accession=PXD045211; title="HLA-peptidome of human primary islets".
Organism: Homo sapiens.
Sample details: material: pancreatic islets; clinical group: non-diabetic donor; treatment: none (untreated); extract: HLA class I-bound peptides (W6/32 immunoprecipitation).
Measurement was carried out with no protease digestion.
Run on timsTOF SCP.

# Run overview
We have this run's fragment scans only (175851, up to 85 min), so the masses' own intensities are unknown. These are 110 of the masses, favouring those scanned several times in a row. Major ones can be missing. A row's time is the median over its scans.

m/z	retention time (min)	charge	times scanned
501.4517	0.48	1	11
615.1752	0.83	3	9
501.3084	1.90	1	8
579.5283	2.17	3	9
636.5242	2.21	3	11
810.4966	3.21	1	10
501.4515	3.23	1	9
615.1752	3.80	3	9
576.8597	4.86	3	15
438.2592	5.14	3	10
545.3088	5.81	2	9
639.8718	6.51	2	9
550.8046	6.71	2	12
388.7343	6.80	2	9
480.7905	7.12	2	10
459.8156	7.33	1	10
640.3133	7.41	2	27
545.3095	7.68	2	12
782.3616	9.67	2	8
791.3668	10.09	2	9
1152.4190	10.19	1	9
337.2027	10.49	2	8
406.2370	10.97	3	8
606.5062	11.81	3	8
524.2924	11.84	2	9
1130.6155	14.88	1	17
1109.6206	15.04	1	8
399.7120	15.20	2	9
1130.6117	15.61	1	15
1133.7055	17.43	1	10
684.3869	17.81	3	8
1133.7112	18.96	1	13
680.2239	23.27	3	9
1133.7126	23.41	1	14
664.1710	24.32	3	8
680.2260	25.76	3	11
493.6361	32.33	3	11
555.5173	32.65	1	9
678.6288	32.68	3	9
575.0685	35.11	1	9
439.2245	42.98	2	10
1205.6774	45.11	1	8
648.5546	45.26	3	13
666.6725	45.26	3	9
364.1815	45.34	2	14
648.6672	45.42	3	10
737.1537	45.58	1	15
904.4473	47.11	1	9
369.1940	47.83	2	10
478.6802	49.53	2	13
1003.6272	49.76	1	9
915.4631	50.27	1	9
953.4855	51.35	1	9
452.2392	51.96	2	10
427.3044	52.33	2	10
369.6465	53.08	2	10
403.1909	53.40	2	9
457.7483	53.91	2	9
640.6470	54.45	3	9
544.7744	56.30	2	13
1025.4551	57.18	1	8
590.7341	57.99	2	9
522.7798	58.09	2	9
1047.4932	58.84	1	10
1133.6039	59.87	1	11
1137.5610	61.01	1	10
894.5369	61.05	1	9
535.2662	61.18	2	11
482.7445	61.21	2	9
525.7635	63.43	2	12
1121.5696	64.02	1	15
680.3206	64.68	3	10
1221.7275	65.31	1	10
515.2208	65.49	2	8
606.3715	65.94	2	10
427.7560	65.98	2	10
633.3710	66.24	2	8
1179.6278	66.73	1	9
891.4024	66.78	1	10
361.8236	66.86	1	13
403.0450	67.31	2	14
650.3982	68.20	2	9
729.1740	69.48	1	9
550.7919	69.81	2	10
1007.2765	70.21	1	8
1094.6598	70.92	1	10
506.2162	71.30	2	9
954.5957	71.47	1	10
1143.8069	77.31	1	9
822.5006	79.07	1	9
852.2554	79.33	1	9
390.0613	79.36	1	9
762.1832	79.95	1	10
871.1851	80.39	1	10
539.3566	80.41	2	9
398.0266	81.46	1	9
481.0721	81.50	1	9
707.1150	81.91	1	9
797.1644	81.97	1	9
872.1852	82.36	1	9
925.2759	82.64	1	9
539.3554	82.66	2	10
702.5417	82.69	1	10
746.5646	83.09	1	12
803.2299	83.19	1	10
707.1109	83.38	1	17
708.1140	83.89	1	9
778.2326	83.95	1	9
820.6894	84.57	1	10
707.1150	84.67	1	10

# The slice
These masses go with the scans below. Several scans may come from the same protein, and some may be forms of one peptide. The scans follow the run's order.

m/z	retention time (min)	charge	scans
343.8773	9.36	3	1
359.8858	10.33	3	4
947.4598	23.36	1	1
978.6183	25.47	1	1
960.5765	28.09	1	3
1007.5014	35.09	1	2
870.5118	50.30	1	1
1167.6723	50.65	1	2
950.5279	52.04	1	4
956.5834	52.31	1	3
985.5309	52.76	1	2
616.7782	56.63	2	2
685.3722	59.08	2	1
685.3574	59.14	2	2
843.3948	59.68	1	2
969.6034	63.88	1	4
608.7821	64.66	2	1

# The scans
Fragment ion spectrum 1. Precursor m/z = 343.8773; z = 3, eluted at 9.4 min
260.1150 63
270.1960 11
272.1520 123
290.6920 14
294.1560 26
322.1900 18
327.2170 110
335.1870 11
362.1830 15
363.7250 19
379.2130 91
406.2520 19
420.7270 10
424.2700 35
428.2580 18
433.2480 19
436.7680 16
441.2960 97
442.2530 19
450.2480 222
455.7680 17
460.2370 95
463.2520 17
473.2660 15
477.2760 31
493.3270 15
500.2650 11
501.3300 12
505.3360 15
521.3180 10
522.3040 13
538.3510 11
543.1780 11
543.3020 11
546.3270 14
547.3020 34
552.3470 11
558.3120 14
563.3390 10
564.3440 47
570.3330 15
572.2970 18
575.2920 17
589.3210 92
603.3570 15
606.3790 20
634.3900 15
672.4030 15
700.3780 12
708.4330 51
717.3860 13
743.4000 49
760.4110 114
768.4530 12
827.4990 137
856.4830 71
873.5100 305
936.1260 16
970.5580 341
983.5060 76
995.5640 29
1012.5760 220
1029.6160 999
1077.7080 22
Peptide: RLGPRAGFR
Confidence: 0.99
Protein: Protein phosphatase 1 regulatory subunit 15B (PPP1R15B, Q5SWA1)
Annotation:
- b2, 270.1960
- b5++, 290.6920
- y2, 322.1900
- b3, 327.2170
- y3-NH3, 362.1830
- y3, 379.2130
- b4-H2O, 406.2520
- b4, 424.2700
- b8++, 428.2580
- y4, 450.2480
- b5-NH3, 563.3390
- y5-NH3, 589.3210
- b6-NH3, 634.3900
- b7, 708.4330
- y7-NH3, 743.4000
- y7, 760.4110
- y8-NH3, 856.4830
- y8, 873.5100
- prec, 1029.6160

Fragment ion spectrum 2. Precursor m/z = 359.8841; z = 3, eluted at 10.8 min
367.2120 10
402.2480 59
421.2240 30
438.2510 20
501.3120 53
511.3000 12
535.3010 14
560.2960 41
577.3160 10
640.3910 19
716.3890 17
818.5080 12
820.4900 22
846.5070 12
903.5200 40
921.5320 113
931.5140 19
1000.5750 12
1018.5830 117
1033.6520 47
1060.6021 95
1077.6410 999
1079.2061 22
Peptide: RTYRVGLGR
Confidence: 0.99
Protein: Chymotrypsin-like elastase family member 2A (CELA2A, P08217)
Annotation:
- b6++, 367.2120
- y4, 402.2480
- b3, 421.2240
- y5, 501.3120
- b4-NH3, 560.2960
- b4, 577.3160
- y6-NH3, 640.3910
- b6-NH3, 716.3890
- a7, 818.5080
- y7, 820.4900
- b7, 846.5070
- b8, 903.5200
- y8, 921.5320
- prec, 1077.6410

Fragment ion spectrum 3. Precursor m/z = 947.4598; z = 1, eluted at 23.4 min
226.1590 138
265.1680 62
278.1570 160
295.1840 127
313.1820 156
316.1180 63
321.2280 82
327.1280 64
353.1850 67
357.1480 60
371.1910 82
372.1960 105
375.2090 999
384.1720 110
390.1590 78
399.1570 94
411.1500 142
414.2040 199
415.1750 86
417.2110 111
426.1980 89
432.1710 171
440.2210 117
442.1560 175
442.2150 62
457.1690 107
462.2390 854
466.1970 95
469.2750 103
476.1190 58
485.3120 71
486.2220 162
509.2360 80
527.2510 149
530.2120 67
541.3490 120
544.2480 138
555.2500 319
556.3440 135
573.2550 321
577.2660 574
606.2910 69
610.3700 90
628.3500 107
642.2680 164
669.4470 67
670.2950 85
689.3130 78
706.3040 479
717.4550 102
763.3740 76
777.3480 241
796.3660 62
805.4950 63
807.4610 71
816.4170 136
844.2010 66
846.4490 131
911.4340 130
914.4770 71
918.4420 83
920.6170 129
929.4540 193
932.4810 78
Peptide: GLAEDSPKM
Confidence: 0.99
Protein: E3 ubiquitin-protein ligase RNF213 (RNF213, Q63HN8)
Annotation:
- internal PK, 226.1590
- y2, 278.1570
- internal AED, 316.1180
- b4-H2O, 353.1850
- b4, 371.1910
- y3, 375.2090
- y4, 462.2390
- b5, 486.2220
- b6-H2O, 555.2500
- b6, 573.2550
- y5, 577.2660
- b7, 670.2950
- y6, 706.3040
- y7, 777.3480
- prec-H2O, 929.4540

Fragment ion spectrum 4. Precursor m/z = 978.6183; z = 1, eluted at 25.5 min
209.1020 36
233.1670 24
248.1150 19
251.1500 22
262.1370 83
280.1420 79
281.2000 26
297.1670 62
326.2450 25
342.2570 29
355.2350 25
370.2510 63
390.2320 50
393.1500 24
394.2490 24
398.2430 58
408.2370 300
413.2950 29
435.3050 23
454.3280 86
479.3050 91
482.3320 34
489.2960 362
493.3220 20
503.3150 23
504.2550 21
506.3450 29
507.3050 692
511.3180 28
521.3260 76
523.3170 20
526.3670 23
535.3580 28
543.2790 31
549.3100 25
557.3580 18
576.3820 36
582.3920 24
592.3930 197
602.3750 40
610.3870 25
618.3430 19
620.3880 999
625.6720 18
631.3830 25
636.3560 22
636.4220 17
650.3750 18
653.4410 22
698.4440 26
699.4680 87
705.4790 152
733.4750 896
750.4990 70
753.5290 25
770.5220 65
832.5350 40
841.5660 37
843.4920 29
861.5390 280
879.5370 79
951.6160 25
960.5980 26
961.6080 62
Peptide: HAAKVILQV
Confidence: 0.99
Protein: E3 ubiquitin-protein ligase RNF213 (RNF213, Q63HN8)
Annotation:
- b2, 209.1020
- b3, 280.1420
- internal VIL, 326.2450
- internal ILQ, 355.2350
- internal AAKV, 370.2510
- b4-H2O, 390.2320
- b4, 408.2370
- a5, 479.3050
- b5-H2O, 489.2960
- b5, 507.3050
- a6, 592.3930
- b6-H2O, 602.3750
- b6, 620.3880
- y6, 699.4680
- a7, 705.4790
- b7, 733.4750
- y7, 770.5220
- y8, 841.5660
- b8, 861.5390
- prec-H2O, 960.5980
- prec-NH3, 961.6080

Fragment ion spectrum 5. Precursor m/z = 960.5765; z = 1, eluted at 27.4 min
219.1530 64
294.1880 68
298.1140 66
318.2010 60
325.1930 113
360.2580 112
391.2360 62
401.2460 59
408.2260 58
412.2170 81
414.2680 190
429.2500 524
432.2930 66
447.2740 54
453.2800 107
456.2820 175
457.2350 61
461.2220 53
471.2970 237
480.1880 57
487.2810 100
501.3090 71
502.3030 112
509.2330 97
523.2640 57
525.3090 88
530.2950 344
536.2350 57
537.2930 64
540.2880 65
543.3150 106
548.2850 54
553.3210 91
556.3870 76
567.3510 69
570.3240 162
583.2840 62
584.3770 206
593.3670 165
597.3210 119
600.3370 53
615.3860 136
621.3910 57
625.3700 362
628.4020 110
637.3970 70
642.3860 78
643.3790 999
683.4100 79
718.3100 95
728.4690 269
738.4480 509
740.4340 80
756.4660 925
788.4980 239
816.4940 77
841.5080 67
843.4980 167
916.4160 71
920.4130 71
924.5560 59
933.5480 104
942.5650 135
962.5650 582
Peptide: TAKQTLISV
Confidence: 0.99
Protein: SUN domain-containing ossification factor (SUCO, Q9UBS9)
Annotation:
- y3, 318.2010
- b4-NH3, 412.2170
- b4, 429.2500
- internal QTLI, 456.2820
- internal KQTL, 471.2970
- a5, 502.3030
- b5, 530.2950
- a6, 615.3860
- b6-H2O, 625.3700
- y6-H2O, 642.3860
- b6, 643.3790
- a7, 728.4690
- b7-H2O, 738.4480
- b7, 756.4660
- y7, 788.4980
- y8-H2O, 841.5080
- b8, 843.4980
- prec-H2O, 942.5650

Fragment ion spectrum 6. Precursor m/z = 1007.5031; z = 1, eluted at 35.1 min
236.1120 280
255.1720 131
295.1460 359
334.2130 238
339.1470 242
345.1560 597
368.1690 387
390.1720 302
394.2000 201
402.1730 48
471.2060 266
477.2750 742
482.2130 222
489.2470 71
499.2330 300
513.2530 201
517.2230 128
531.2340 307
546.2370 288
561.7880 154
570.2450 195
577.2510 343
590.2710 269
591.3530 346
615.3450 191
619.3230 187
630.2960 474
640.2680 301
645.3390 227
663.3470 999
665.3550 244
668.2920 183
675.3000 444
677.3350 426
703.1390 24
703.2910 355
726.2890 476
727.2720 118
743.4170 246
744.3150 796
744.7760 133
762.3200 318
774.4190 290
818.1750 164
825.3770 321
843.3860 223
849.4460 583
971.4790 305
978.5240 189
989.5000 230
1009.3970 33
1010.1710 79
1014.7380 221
Peptide: SAWWGSSVK
Confidence: 0.99
Protein: Chymotrypsin-like elastase family member 2A (CELA2A, P08217)
Annotation:
- b3, 345.1560
- y5, 477.2750
- internal WWGS, 517.2230
- b4, 531.2340
- b5-H2O, 570.2450
- y6-H2O, 645.3390
- y6, 663.3470
- b6, 675.3000
- b7-H2O, 744.3150
- b7, 762.3200
- b8-H2O, 843.3860
- prec-H2O, 989.5000

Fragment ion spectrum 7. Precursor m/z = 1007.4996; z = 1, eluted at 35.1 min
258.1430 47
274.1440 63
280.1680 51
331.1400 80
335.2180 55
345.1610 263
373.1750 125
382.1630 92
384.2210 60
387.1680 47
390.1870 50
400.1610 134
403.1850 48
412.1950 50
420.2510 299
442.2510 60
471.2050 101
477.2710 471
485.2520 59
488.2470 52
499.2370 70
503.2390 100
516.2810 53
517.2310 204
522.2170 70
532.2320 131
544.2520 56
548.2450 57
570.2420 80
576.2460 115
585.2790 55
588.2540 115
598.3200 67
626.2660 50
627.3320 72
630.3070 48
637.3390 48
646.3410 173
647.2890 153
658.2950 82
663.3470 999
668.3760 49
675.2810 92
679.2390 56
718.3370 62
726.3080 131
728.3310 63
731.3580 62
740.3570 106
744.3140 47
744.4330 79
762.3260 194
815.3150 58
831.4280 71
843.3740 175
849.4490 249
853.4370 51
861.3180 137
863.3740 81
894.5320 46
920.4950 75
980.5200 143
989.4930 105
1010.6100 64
The same precursor as scan 6 and at about the same time. Recurring here: scan 6's b3, b7, y5 and y6.
Peptide: SAWWGSSVK
Confidence: 0.99
Protein: Chymotrypsin-like elastase family member 2A (CELA2A, P08217)
Annotation:
- internal SSV, 274.1440
- internal WGS, 331.1400
- b3, 345.1610
- internal WW, 373.1750
- y4, 420.2510
- y5, 477.2710
- internal WWGS, 517.2310
- b5-H2O, 570.2420
- b5, 588.2540
- y6-NH3, 646.3410
- y6, 663.3470
- b6, 675.2810
- b7-H2O, 744.3140
- b7, 762.3260
- y7-H2O, 831.4280
- b8-H2O, 843.3740
- y7, 849.4490
- y8, 920.4950
- prec-H2O, 989.4930

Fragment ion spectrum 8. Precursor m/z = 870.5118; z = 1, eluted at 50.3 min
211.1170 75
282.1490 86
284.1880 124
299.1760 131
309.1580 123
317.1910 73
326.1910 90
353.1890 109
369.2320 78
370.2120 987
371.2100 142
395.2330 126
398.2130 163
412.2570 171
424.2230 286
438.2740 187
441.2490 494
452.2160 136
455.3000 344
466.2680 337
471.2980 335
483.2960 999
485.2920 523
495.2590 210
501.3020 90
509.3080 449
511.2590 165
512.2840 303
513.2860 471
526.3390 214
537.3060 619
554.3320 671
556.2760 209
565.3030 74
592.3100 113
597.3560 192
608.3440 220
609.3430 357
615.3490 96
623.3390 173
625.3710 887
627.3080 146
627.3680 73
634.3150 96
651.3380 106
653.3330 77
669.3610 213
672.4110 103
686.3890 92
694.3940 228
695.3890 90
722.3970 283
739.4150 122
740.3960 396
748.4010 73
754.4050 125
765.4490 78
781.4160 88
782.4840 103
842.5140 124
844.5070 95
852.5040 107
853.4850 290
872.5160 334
Peptide: ALANIAANI
Confidence: 0.99
Protein: Phosphatidylinositol 4-kinase alpha (PI4KA, P42356)
Annotation:
- y3-H2O, 299.1760
- b4-NH3, 353.1890
- b4, 370.2120
- b4 M+1, 371.2100
- internal LANI, 412.2570
- a5, 455.3000
- b5-NH3, 466.2680
- b5, 483.2960
- y5, 501.3020
- a6, 526.3390
- b6-NH3, 537.3060
- b6, 554.3320
- b7-NH3, 608.3440
- y6, 615.3490
- b7, 625.3710
- y7-NH3, 669.3610
- y7, 686.3890
- b8-NH3, 722.3970
- b8, 739.4150
- prec-H2O, 852.5040
- prec-NH3, 853.4850

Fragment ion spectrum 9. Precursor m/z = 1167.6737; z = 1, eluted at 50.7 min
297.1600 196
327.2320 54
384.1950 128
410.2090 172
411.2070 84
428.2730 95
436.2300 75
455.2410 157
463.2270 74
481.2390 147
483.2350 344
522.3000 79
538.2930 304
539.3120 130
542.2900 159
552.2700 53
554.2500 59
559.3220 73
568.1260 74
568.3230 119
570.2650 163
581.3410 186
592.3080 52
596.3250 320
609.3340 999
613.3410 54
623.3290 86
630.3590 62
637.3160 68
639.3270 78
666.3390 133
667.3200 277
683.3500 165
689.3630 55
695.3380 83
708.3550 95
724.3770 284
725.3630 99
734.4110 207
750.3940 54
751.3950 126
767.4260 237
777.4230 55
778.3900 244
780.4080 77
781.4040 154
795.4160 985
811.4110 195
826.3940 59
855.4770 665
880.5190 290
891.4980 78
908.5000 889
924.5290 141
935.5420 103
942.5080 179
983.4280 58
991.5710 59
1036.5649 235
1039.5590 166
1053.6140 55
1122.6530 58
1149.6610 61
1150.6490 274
Peptide: KPSPQAWLQL
Confidence: 0.99
Protein: E3 ubiquitin-protein ligase RNF213 (RNF213, Q63HN8)
Annotation:
- internal PQA, 297.1600
- internal PSPQ, 410.2090
- internal PSPQ M+1, 411.2070
- internal PSPQA, 481.2390
- internal PQAW, 483.2350
- b5, 538.2930
- y4, 559.3220
- a6, 581.3410
- b6-NH3, 592.3080
- internal PQAWL, 596.3250
- b6, 609.3340
- y5-NH3, 613.3410
- y5, 630.3590
- internal PSPQAW, 667.3200
- internal PQAWLQ, 724.3770
- a7, 767.4260
- b7-H2O, 777.4230
- b7-NH3, 778.3900
- b7, 795.4160
- y7, 855.4770
- b8, 908.5000
- y8, 942.5080
- b9, 1036.5649
- y9, 1039.5590
- prec-H2O, 1149.6610
- prec-NH3, 1150.6490

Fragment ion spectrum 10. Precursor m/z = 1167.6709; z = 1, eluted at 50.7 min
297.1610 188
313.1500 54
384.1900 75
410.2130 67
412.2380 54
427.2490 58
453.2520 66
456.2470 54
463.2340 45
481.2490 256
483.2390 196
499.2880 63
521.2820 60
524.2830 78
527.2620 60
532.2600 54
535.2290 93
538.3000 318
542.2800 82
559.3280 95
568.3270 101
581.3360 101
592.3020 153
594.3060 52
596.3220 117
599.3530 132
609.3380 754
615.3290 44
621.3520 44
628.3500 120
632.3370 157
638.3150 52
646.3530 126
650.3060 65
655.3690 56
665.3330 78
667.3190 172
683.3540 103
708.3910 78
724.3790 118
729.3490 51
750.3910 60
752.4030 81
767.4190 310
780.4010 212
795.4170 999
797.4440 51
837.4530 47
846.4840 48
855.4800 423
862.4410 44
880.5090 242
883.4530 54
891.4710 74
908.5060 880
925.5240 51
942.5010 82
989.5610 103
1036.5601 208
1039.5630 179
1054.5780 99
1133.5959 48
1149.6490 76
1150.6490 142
The same precursor as scan 9 and at about the same time. Recurring here: scan 9's b6, b7, b8, b9, y4, y7, y8 and y9.
Peptide: KPSPQAWLQL
Confidence: 0.99
Protein: E3 ubiquitin-protein ligase RNF213 (RNF213, Q63HN8)
Annotation:
- internal PQA, 297.1610
- internal SPQ, 313.1500
- internal SPQA, 384.1900
- internal PSPQA, 481.2490
- internal PQAW, 483.2390
- b5, 538.3000
- y4, 559.3280
- a6, 581.3360
- internal PQAWL, 596.3220
- b6, 609.3380
- internal PSPQAW, 667.3190
- internal PQAWLQ, 724.3790
- a7, 767.4190
- b7, 795.4170
- y7, 855.4800
- a8, 880.5090
- b8-NH3, 891.4710
- b8, 908.5060
- y8, 942.5010
- b9, 1036.5601
- y9, 1039.5630
- prec-H2O, 1149.6490

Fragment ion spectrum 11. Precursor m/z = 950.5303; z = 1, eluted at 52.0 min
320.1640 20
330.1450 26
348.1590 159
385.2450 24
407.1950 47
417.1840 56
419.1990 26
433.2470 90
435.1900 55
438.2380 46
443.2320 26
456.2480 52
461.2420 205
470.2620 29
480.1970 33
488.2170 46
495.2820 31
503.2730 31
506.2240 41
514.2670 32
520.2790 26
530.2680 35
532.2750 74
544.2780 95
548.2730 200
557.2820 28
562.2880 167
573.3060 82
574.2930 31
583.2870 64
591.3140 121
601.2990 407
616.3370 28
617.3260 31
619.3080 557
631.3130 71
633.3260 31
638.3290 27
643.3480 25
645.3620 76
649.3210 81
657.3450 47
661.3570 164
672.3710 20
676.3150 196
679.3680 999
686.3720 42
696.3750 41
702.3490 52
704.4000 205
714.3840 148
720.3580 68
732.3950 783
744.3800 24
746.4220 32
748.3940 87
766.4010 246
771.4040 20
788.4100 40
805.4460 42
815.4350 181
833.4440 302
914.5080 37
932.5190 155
Peptide: ALSPSYLTV
Confidence: 0.99
Protein: E3 ubiquitin-protein ligase RNF213 (RNF213, Q63HN8)
Annotation:
- internal PSY-H2O, 330.1450
- internal PSY, 348.1590
- internal SPSY, 435.1900
- b5-H2O, 438.2380
- b5, 456.2480
- internal PSYL, 461.2420
- y4, 495.2820
- internal PSYLT, 562.2880
- a6, 591.3140
- b6-H2O, 601.2990
- b6, 619.3080
- y6-H2O, 661.3570
- y6, 679.3680
- a7, 704.4000
- b7-H2O, 714.3840
- b7, 732.3950
- y7-H2O, 748.3940
- y7, 766.4010
- a8, 805.4460
- b8-H2O, 815.4350
- b8, 833.4440
- prec-H2O, 932.5190

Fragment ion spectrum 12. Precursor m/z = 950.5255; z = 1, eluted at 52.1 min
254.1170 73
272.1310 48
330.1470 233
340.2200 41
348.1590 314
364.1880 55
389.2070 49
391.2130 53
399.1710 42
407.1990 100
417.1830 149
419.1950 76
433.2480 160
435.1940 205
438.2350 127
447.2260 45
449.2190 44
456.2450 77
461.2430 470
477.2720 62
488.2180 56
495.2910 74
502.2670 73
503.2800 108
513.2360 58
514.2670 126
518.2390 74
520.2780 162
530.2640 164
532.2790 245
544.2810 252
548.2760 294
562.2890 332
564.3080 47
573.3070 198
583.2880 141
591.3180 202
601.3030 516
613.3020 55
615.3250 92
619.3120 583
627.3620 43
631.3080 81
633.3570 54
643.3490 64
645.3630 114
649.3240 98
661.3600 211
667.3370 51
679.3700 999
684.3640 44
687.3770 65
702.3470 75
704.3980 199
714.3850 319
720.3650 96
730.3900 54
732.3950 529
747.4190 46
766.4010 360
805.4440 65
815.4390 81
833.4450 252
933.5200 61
Same precursor as scan 11 and at about the same time. The peaks in common include scan 11's b5, b6, b7, b8, y6 and y7.
Peptide: ALSPSYLTV
Confidence: 0.99
Protein: E3 ubiquitin-protein ligase RNF213 (RNF213, Q63HN8)
Annotation:
- internal PSY-H2O, 330.1470
- internal PSY, 348.1590
- internal SYL, 364.1880
- internal SPSY, 435.1940
- b5-H2O, 438.2350
- b5, 456.2450
- internal PSYL, 461.2430
- y4-H2O, 477.2720
- internal PSYLT, 562.2890
- y5-H2O, 564.3080
- a6, 591.3180
- b6-H2O, 601.3030
- b6, 619.3120
- y6-H2O, 661.3600
- y6, 679.3700
- a7, 704.3980
- b7-H2O, 714.3850
- b7, 732.3950
- y7, 766.4010
- a8, 805.4440
- b8-H2O, 815.4390
- b8, 833.4450

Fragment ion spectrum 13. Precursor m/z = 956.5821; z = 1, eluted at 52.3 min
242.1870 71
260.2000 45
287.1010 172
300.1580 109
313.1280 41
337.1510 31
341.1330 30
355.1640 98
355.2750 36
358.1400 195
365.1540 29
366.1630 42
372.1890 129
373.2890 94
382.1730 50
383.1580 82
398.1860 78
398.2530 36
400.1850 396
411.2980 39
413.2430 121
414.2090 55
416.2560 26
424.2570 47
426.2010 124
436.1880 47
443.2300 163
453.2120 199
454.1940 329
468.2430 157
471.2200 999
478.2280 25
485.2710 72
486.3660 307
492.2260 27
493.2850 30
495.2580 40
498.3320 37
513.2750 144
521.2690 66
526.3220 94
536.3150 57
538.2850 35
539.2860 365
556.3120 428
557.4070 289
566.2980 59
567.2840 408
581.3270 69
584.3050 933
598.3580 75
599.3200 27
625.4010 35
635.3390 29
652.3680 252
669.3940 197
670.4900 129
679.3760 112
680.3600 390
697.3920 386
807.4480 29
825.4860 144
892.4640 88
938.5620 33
Peptide: GNDIALLKL
Confidence: 0.85
Competing matches: GNDIALIKL (0.10)
Protein: Chymotrypsin-like elastase family member 2A (CELA2A, P08217) (or a close relative)
Annotation, taking the likeliest candidate:
- y2-H2O, 242.1870
- y2, 260.2000
- b3, 287.1010
- internal DIA, 300.1580
- y3-H2O, 355.2750
- a4, 372.1890
- y3, 373.2890
- b4-H2O, 382.1730
- b4-NH3, 383.1580
- b4, 400.1850
- internal IALL, 411.2980
- internal DIAL, 413.2430
- a5, 443.2300
- b5-H2O, 453.2120
- b5-NH3, 454.1940
- b5, 471.2200
- y4, 486.3660
- a6, 556.3120
- y5, 557.4070
- b6-H2O, 566.2980
- b6-NH3, 567.2840
- b6, 584.3050
- a7, 669.3940
- y6, 670.4900
- b7-H2O, 679.3760
- b7-NH3, 680.3600
- b7, 697.3920
- b8, 825.4860
- prec-H2O, 938.5620

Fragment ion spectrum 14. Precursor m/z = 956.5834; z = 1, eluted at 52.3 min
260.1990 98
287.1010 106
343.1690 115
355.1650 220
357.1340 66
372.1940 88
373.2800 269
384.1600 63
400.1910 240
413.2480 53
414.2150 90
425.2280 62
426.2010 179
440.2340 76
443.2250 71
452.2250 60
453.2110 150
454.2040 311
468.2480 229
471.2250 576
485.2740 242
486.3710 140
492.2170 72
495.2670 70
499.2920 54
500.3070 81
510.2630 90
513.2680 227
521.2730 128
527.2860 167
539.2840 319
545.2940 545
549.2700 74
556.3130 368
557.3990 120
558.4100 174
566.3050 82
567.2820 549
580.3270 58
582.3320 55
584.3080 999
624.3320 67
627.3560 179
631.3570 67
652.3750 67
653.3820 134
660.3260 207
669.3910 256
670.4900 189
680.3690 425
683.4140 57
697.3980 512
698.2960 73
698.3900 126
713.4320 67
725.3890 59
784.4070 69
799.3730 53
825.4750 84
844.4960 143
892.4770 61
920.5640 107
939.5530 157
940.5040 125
The same precursor as scan 13 and at about the same time. Shared peaks include scan 13's b6, b7, b8, y2, y3, y4, y5 and y6.
Peptide: GNDIALLKL
Confidence: 0.85
Competing matches: GNDIALIKL (0.10)
Protein: Chymotrypsin-like elastase family member 2A (CELA2A, P08217) (or a close relative)
Annotation, taking the likeliest candidate:
- y2, 260.1990
- b3, 287.1010
- internal NDI, 343.1690
- a4, 372.1940
- y3, 373.2800
- b4, 400.1910
- internal DIAL, 413.2480
- a5, 443.2250
- b5-H2O, 453.2110
- b5-NH3, 454.2040
- b5, 471.2250
- y4, 486.3710
- a6, 556.3130
- y5, 557.3990
- b6-H2O, 566.3050
- b6-NH3, 567.2820
- b6, 584.3080
- a7, 669.3910
- y6, 670.4900
- b7-NH3, 680.3690
- b7, 697.3980
- b7 M+1, 698.3900
- b8, 825.4750
- prec-NH3, 939.5530

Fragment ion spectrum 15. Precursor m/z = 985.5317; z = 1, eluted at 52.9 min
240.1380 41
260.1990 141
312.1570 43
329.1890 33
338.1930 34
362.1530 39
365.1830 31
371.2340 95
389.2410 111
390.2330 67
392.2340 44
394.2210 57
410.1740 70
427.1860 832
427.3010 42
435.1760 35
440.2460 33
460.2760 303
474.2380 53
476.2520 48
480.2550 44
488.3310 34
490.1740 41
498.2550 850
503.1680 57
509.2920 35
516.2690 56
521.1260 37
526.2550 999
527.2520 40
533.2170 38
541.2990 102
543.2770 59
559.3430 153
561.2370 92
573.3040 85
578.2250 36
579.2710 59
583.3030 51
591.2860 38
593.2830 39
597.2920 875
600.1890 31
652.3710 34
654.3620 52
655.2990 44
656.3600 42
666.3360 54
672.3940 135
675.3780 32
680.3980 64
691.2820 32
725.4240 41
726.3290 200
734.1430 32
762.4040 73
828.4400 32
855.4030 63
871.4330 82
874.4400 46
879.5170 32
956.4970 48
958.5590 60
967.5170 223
Peptide: (pyro)-QLSDVAEKL
Confidence: 0.99
Protein: E3 ubiquitin-protein ligase RNF213 (RNF213, Q63HN8)
Annotation:
- y2, 260.1990
- b3, 312.1570
- internal AEK, 329.1890
- y3-H2O, 371.2340
- y3, 389.2410
- b4, 427.1860
- y4, 460.2760
- a5, 498.2550
- b5, 526.2550
- b5 M+1, 527.2520
- y5, 559.3430
- b6-H2O, 579.2710
- b6, 597.2920
- y6-H2O, 656.3600
- b7, 726.3290
- prec-H2O, 967.5170

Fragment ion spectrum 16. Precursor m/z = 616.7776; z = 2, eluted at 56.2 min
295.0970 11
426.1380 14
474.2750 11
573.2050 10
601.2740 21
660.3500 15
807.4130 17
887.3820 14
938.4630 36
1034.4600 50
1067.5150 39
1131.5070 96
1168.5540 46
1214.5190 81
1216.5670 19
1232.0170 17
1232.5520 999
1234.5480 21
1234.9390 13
Peptide: TPFKWFMEM(ox)
Confidence: 0.99
Protein: Phosphatidylinositol 4-kinase alpha (PI4KA, P42356) (or a close relative)
Annotation:
- y2, 295.0970
- y3, 426.1380
- b4, 474.2750
- y4, 573.2050
- b5, 660.3500
- b6, 807.4130
- y6, 887.3820
- b7, 938.4630
- y7, 1034.4600
- b8, 1067.5150
- y8, 1131.5070
- prec, 1232.5520

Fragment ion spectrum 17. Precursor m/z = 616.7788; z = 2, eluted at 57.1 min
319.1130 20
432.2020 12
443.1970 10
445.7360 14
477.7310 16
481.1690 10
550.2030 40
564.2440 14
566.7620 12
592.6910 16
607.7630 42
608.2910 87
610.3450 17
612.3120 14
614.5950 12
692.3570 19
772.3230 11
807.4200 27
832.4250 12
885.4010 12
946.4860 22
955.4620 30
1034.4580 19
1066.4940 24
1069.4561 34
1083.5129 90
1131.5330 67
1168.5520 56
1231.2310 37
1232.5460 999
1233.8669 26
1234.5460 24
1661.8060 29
Peptide: TPFKWFM(ox)EM
Confidence: 0.99
Protein: Phosphatidylinositol 4-kinase alpha (PI4KA, P42356) (or a close relative)
Annotation:
- b7++, 477.7310
- prec-H2O++, 607.7630
- prec-NH3++, 608.2910
- b6, 807.4200
- y7, 1034.4580
- b8-NH3, 1066.4940
- b8, 1083.5129
- y8, 1131.5330
- prec, 1232.5460

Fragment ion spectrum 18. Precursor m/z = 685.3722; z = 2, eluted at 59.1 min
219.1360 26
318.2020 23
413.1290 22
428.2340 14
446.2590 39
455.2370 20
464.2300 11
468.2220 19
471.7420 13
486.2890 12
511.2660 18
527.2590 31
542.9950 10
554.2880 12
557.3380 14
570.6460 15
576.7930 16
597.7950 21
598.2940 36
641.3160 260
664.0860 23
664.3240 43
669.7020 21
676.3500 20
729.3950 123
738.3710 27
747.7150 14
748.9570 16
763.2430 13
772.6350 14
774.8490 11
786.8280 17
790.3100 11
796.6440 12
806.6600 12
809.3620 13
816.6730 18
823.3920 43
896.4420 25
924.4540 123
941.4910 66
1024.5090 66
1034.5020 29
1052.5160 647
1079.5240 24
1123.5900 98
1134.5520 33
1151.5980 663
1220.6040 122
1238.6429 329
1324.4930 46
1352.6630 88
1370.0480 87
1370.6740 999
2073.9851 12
Peptide: RPNSWPWQVSL
Confidence: 0.90
Protein: Chymotrypsin-like elastase family member 2A (CELA2A, P08217) (or a close relative)
Annotation:
- y2, 219.1360
- y3, 318.2020
- y4, 446.2590
- b4, 455.2370
- internal PWQV, 511.2660
- internal PWQVS, 598.2940
- b5, 641.3160
- prec-H2O++, 676.3500
- y6, 729.3950
- b6, 738.3710
- b7, 924.4540
- a8, 1024.5090
- b8-H2O, 1034.5020
- b8, 1052.5160
- a9, 1123.5900
- b9-NH3, 1134.5520
- b9, 1151.5980
- b10-H2O, 1220.6040
- b10, 1238.6429

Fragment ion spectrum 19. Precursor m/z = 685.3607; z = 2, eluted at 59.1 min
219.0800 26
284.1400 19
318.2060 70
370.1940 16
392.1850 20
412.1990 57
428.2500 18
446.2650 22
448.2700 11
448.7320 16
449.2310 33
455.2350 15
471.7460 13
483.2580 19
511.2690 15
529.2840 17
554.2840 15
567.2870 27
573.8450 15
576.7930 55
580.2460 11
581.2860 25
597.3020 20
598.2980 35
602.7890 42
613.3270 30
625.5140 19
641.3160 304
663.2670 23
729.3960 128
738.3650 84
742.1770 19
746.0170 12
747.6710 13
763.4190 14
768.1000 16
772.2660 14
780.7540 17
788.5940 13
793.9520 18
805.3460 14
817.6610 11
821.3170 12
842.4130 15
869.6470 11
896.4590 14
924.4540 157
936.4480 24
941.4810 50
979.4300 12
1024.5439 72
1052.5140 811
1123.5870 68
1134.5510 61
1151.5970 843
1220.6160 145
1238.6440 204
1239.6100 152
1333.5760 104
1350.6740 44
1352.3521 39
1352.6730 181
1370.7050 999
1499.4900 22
The same precursor as scan 18 and at about the same time. The peaks in common include scan 18's b6, b7, b8, b9, b10, y3, y4 and y6.
Peptide: RPNSWPWQVSL
Confidence: 0.99
Protein: Chymotrypsin-like elastase family member 2A (CELA2A, P08217) (or a close relative)
Annotation:
- internal WP, 284.1400
- y3, 318.2060
- internal PWQ, 412.1990
- y4-H2O, 428.2500
- y4, 446.2650
- b4, 455.2350
- internal PWQV, 511.2690
- b9-H2O++, 567.2870
- internal PWQVS, 598.2980
- a5, 613.3270
- b5, 641.3160
- y6, 729.3960
- b6, 738.3650
- a7, 896.4590
- b7, 924.4540
- b8, 1052.5140
- a9, 1123.5870
- b9-NH3, 1134.5510
- b9, 1151.5970
- b10-H2O, 1220.6160
- b10, 1238.6440

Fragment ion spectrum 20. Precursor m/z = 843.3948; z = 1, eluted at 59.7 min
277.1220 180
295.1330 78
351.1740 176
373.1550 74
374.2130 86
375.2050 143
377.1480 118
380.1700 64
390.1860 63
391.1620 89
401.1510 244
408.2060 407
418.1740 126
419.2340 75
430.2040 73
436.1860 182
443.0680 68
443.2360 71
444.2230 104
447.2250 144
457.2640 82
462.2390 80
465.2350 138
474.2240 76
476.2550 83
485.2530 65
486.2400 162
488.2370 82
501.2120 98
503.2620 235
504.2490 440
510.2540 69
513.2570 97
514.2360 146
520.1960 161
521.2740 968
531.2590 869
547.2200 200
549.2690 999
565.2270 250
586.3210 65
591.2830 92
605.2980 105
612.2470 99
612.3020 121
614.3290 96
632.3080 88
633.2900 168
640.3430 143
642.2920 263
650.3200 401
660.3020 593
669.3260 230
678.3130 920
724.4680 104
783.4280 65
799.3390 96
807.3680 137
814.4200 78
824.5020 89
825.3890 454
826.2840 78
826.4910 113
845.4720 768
Peptide: SSGFGLEF
Confidence: 0.99
Protein: Activating signal cointegrator 1 (TRIP4, Q15650)
Annotation:
- y2-H2O, 277.1220
- y2, 295.1330
- internal GFGL, 375.2050
- y3, 408.2060
- b5-H2O, 418.1740
- b5, 436.1860
- y4-H2O, 447.2250
- y4, 465.2350
- a6, 521.2740
- b6-H2O, 531.2590
- b6, 549.2690
- y5, 612.3020
- a7, 650.3200
- b7-H2O, 660.3020
- y6, 669.3260
- b7, 678.3130
- prec-H2O, 825.3890

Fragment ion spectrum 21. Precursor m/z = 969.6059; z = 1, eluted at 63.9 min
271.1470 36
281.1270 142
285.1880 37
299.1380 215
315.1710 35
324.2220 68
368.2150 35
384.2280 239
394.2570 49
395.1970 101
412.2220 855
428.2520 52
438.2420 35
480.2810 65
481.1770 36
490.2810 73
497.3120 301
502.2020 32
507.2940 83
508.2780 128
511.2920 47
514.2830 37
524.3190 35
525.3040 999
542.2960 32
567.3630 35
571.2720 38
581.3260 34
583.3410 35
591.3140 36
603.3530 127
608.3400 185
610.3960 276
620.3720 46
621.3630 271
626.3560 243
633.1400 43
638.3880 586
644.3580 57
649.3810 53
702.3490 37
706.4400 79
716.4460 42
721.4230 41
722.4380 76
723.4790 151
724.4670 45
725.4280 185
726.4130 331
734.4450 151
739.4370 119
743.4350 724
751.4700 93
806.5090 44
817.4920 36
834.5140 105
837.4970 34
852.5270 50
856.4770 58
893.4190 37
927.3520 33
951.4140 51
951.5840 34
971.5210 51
Peptide: ILPSNLLTV
Confidence: 0.99
Protein: Phosphatidylinositol 4-kinase alpha (PI4KA, P42356)
Annotation:
- internal PSN-H2O, 281.1270
- internal PSN, 299.1380
- internal SNL, 315.1710
- b3, 324.2220
- internal LPSN, 412.2220
- internal SNLL, 428.2520
- a5, 497.3120
- b5-H2O, 507.2940
- b5-NH3, 508.2780
- b5, 525.3040
- a6, 610.3960
- b6-H2O, 620.3720
- b6-NH3, 621.3630
- internal PSNLLT, 626.3560
- b6, 638.3880
- a7, 723.4790
- y7-H2O, 725.4280
- y7-NH3, 726.4130
- b7-NH3, 734.4450
- y7, 743.4350
- b7, 751.4700
- b8-H2O, 834.5140
- b8, 852.5270
- prec-H2O, 951.5840

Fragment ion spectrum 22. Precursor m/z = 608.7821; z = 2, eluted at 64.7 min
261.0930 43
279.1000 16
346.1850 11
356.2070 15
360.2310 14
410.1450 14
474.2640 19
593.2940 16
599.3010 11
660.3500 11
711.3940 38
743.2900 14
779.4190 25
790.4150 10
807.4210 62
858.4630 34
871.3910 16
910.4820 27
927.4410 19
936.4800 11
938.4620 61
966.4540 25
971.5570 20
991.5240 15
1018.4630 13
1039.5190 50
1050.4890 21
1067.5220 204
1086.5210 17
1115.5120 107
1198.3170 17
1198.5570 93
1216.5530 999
Relative to scan 16, the neutral mass is about 15.99 Da lighter. Shared peaks include that scan's b4, b5, b6, b7 and b8. Shifted by that mass: scan 16's y2 to 279.1000, y3 to 410.1450, y6 to 871.3910, y7 to 1018.4630, y8 to 1115.5120.
Peptide: TPFKWFMEM
Confidence: 0.99
Protein: Phosphatidylinositol 4-kinase alpha (PI4KA, P42356) (or a close relative)
Annotation:
- y2-H2O, 261.0930
- y2, 279.1000
- b3, 346.1850
- y3, 410.1450
- b4, 474.2640
- internal KWFM, 593.2940
- b5, 660.3500
- y5, 743.2900
- a6, 779.4190
- b6-NH3, 790.4150
- b6, 807.4210
- y6, 871.3910
- b7, 938.4620
- y7, 1018.4630
- a8, 1039.5190
- b8-NH3, 1050.4890
- b8, 1067.5220
- y8, 1115.5120
- prec, 1216.5530

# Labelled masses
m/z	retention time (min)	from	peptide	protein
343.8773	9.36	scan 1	RLGPRAGFR	PPP1R15B
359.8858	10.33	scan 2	RTYRVGLGR	CELA2A
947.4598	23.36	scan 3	GLAEDSPKM	RNF213
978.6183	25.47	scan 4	HAAKVILQV	RNF213
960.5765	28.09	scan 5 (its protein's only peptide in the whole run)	TAKQTLISV	SUCO (rests on one peptide)
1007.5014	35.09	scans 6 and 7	SAWWGSSVK	CELA2A
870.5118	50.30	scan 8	ALANIAANI	PI4KA
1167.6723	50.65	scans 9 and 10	KPSPQAWLQL	RNF213
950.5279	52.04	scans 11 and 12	ALSPSYLTV	RNF213
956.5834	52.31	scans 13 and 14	GNDIALLKL	CELA2A (or a close relative)
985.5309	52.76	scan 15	(pyro)-QLSDVAEKL	RNF213
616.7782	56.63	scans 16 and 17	TPFKWFM(ox)EM	PI4KA (or a close relative)
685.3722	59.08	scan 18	RPNSWPWQVSL	CELA2A (or a close relative)
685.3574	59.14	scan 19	RPNSWPWQVSL	CELA2A (or a close relative)
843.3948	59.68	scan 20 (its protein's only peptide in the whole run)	SSGFGLEF	TRIP4 (rests on one peptide)
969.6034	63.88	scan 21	ILPSNLLTV	PI4KA
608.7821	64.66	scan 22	TPFKWFMEM	PI4KA (or a close relative)

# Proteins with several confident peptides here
- Scans 2, 6, 7, 13, 14, 18 and 19: 4 peptides of Chymotrypsin-like elastase family member 2A (CELA2A, P08217). These scans cover residues 36-46, 79-87, 119-127 and 189-197 of its 269 residues. 2 of the peptides could also come from a close relative.
- Scans 3, 4, 9, 10, 11, 12 and 15: 5 peptides of E3 ubiquitin-protein ligase RNF213 (RNF213, Q63HN8). These scans cover residues 839-847, 1354-1362, 2584-2592, 2847-2855 and 3876-3885 of its 5207 residues.
- Scans 8, 16, 17, 21 and 22: 3 peptides of Phosphatidylinositol 4-kinase alpha (PI4KA, P42356). These scans cover residues 237-245, 712-720 and 2011-2019 of its 2102 residues. 1 of the peptides could also come from a close relative.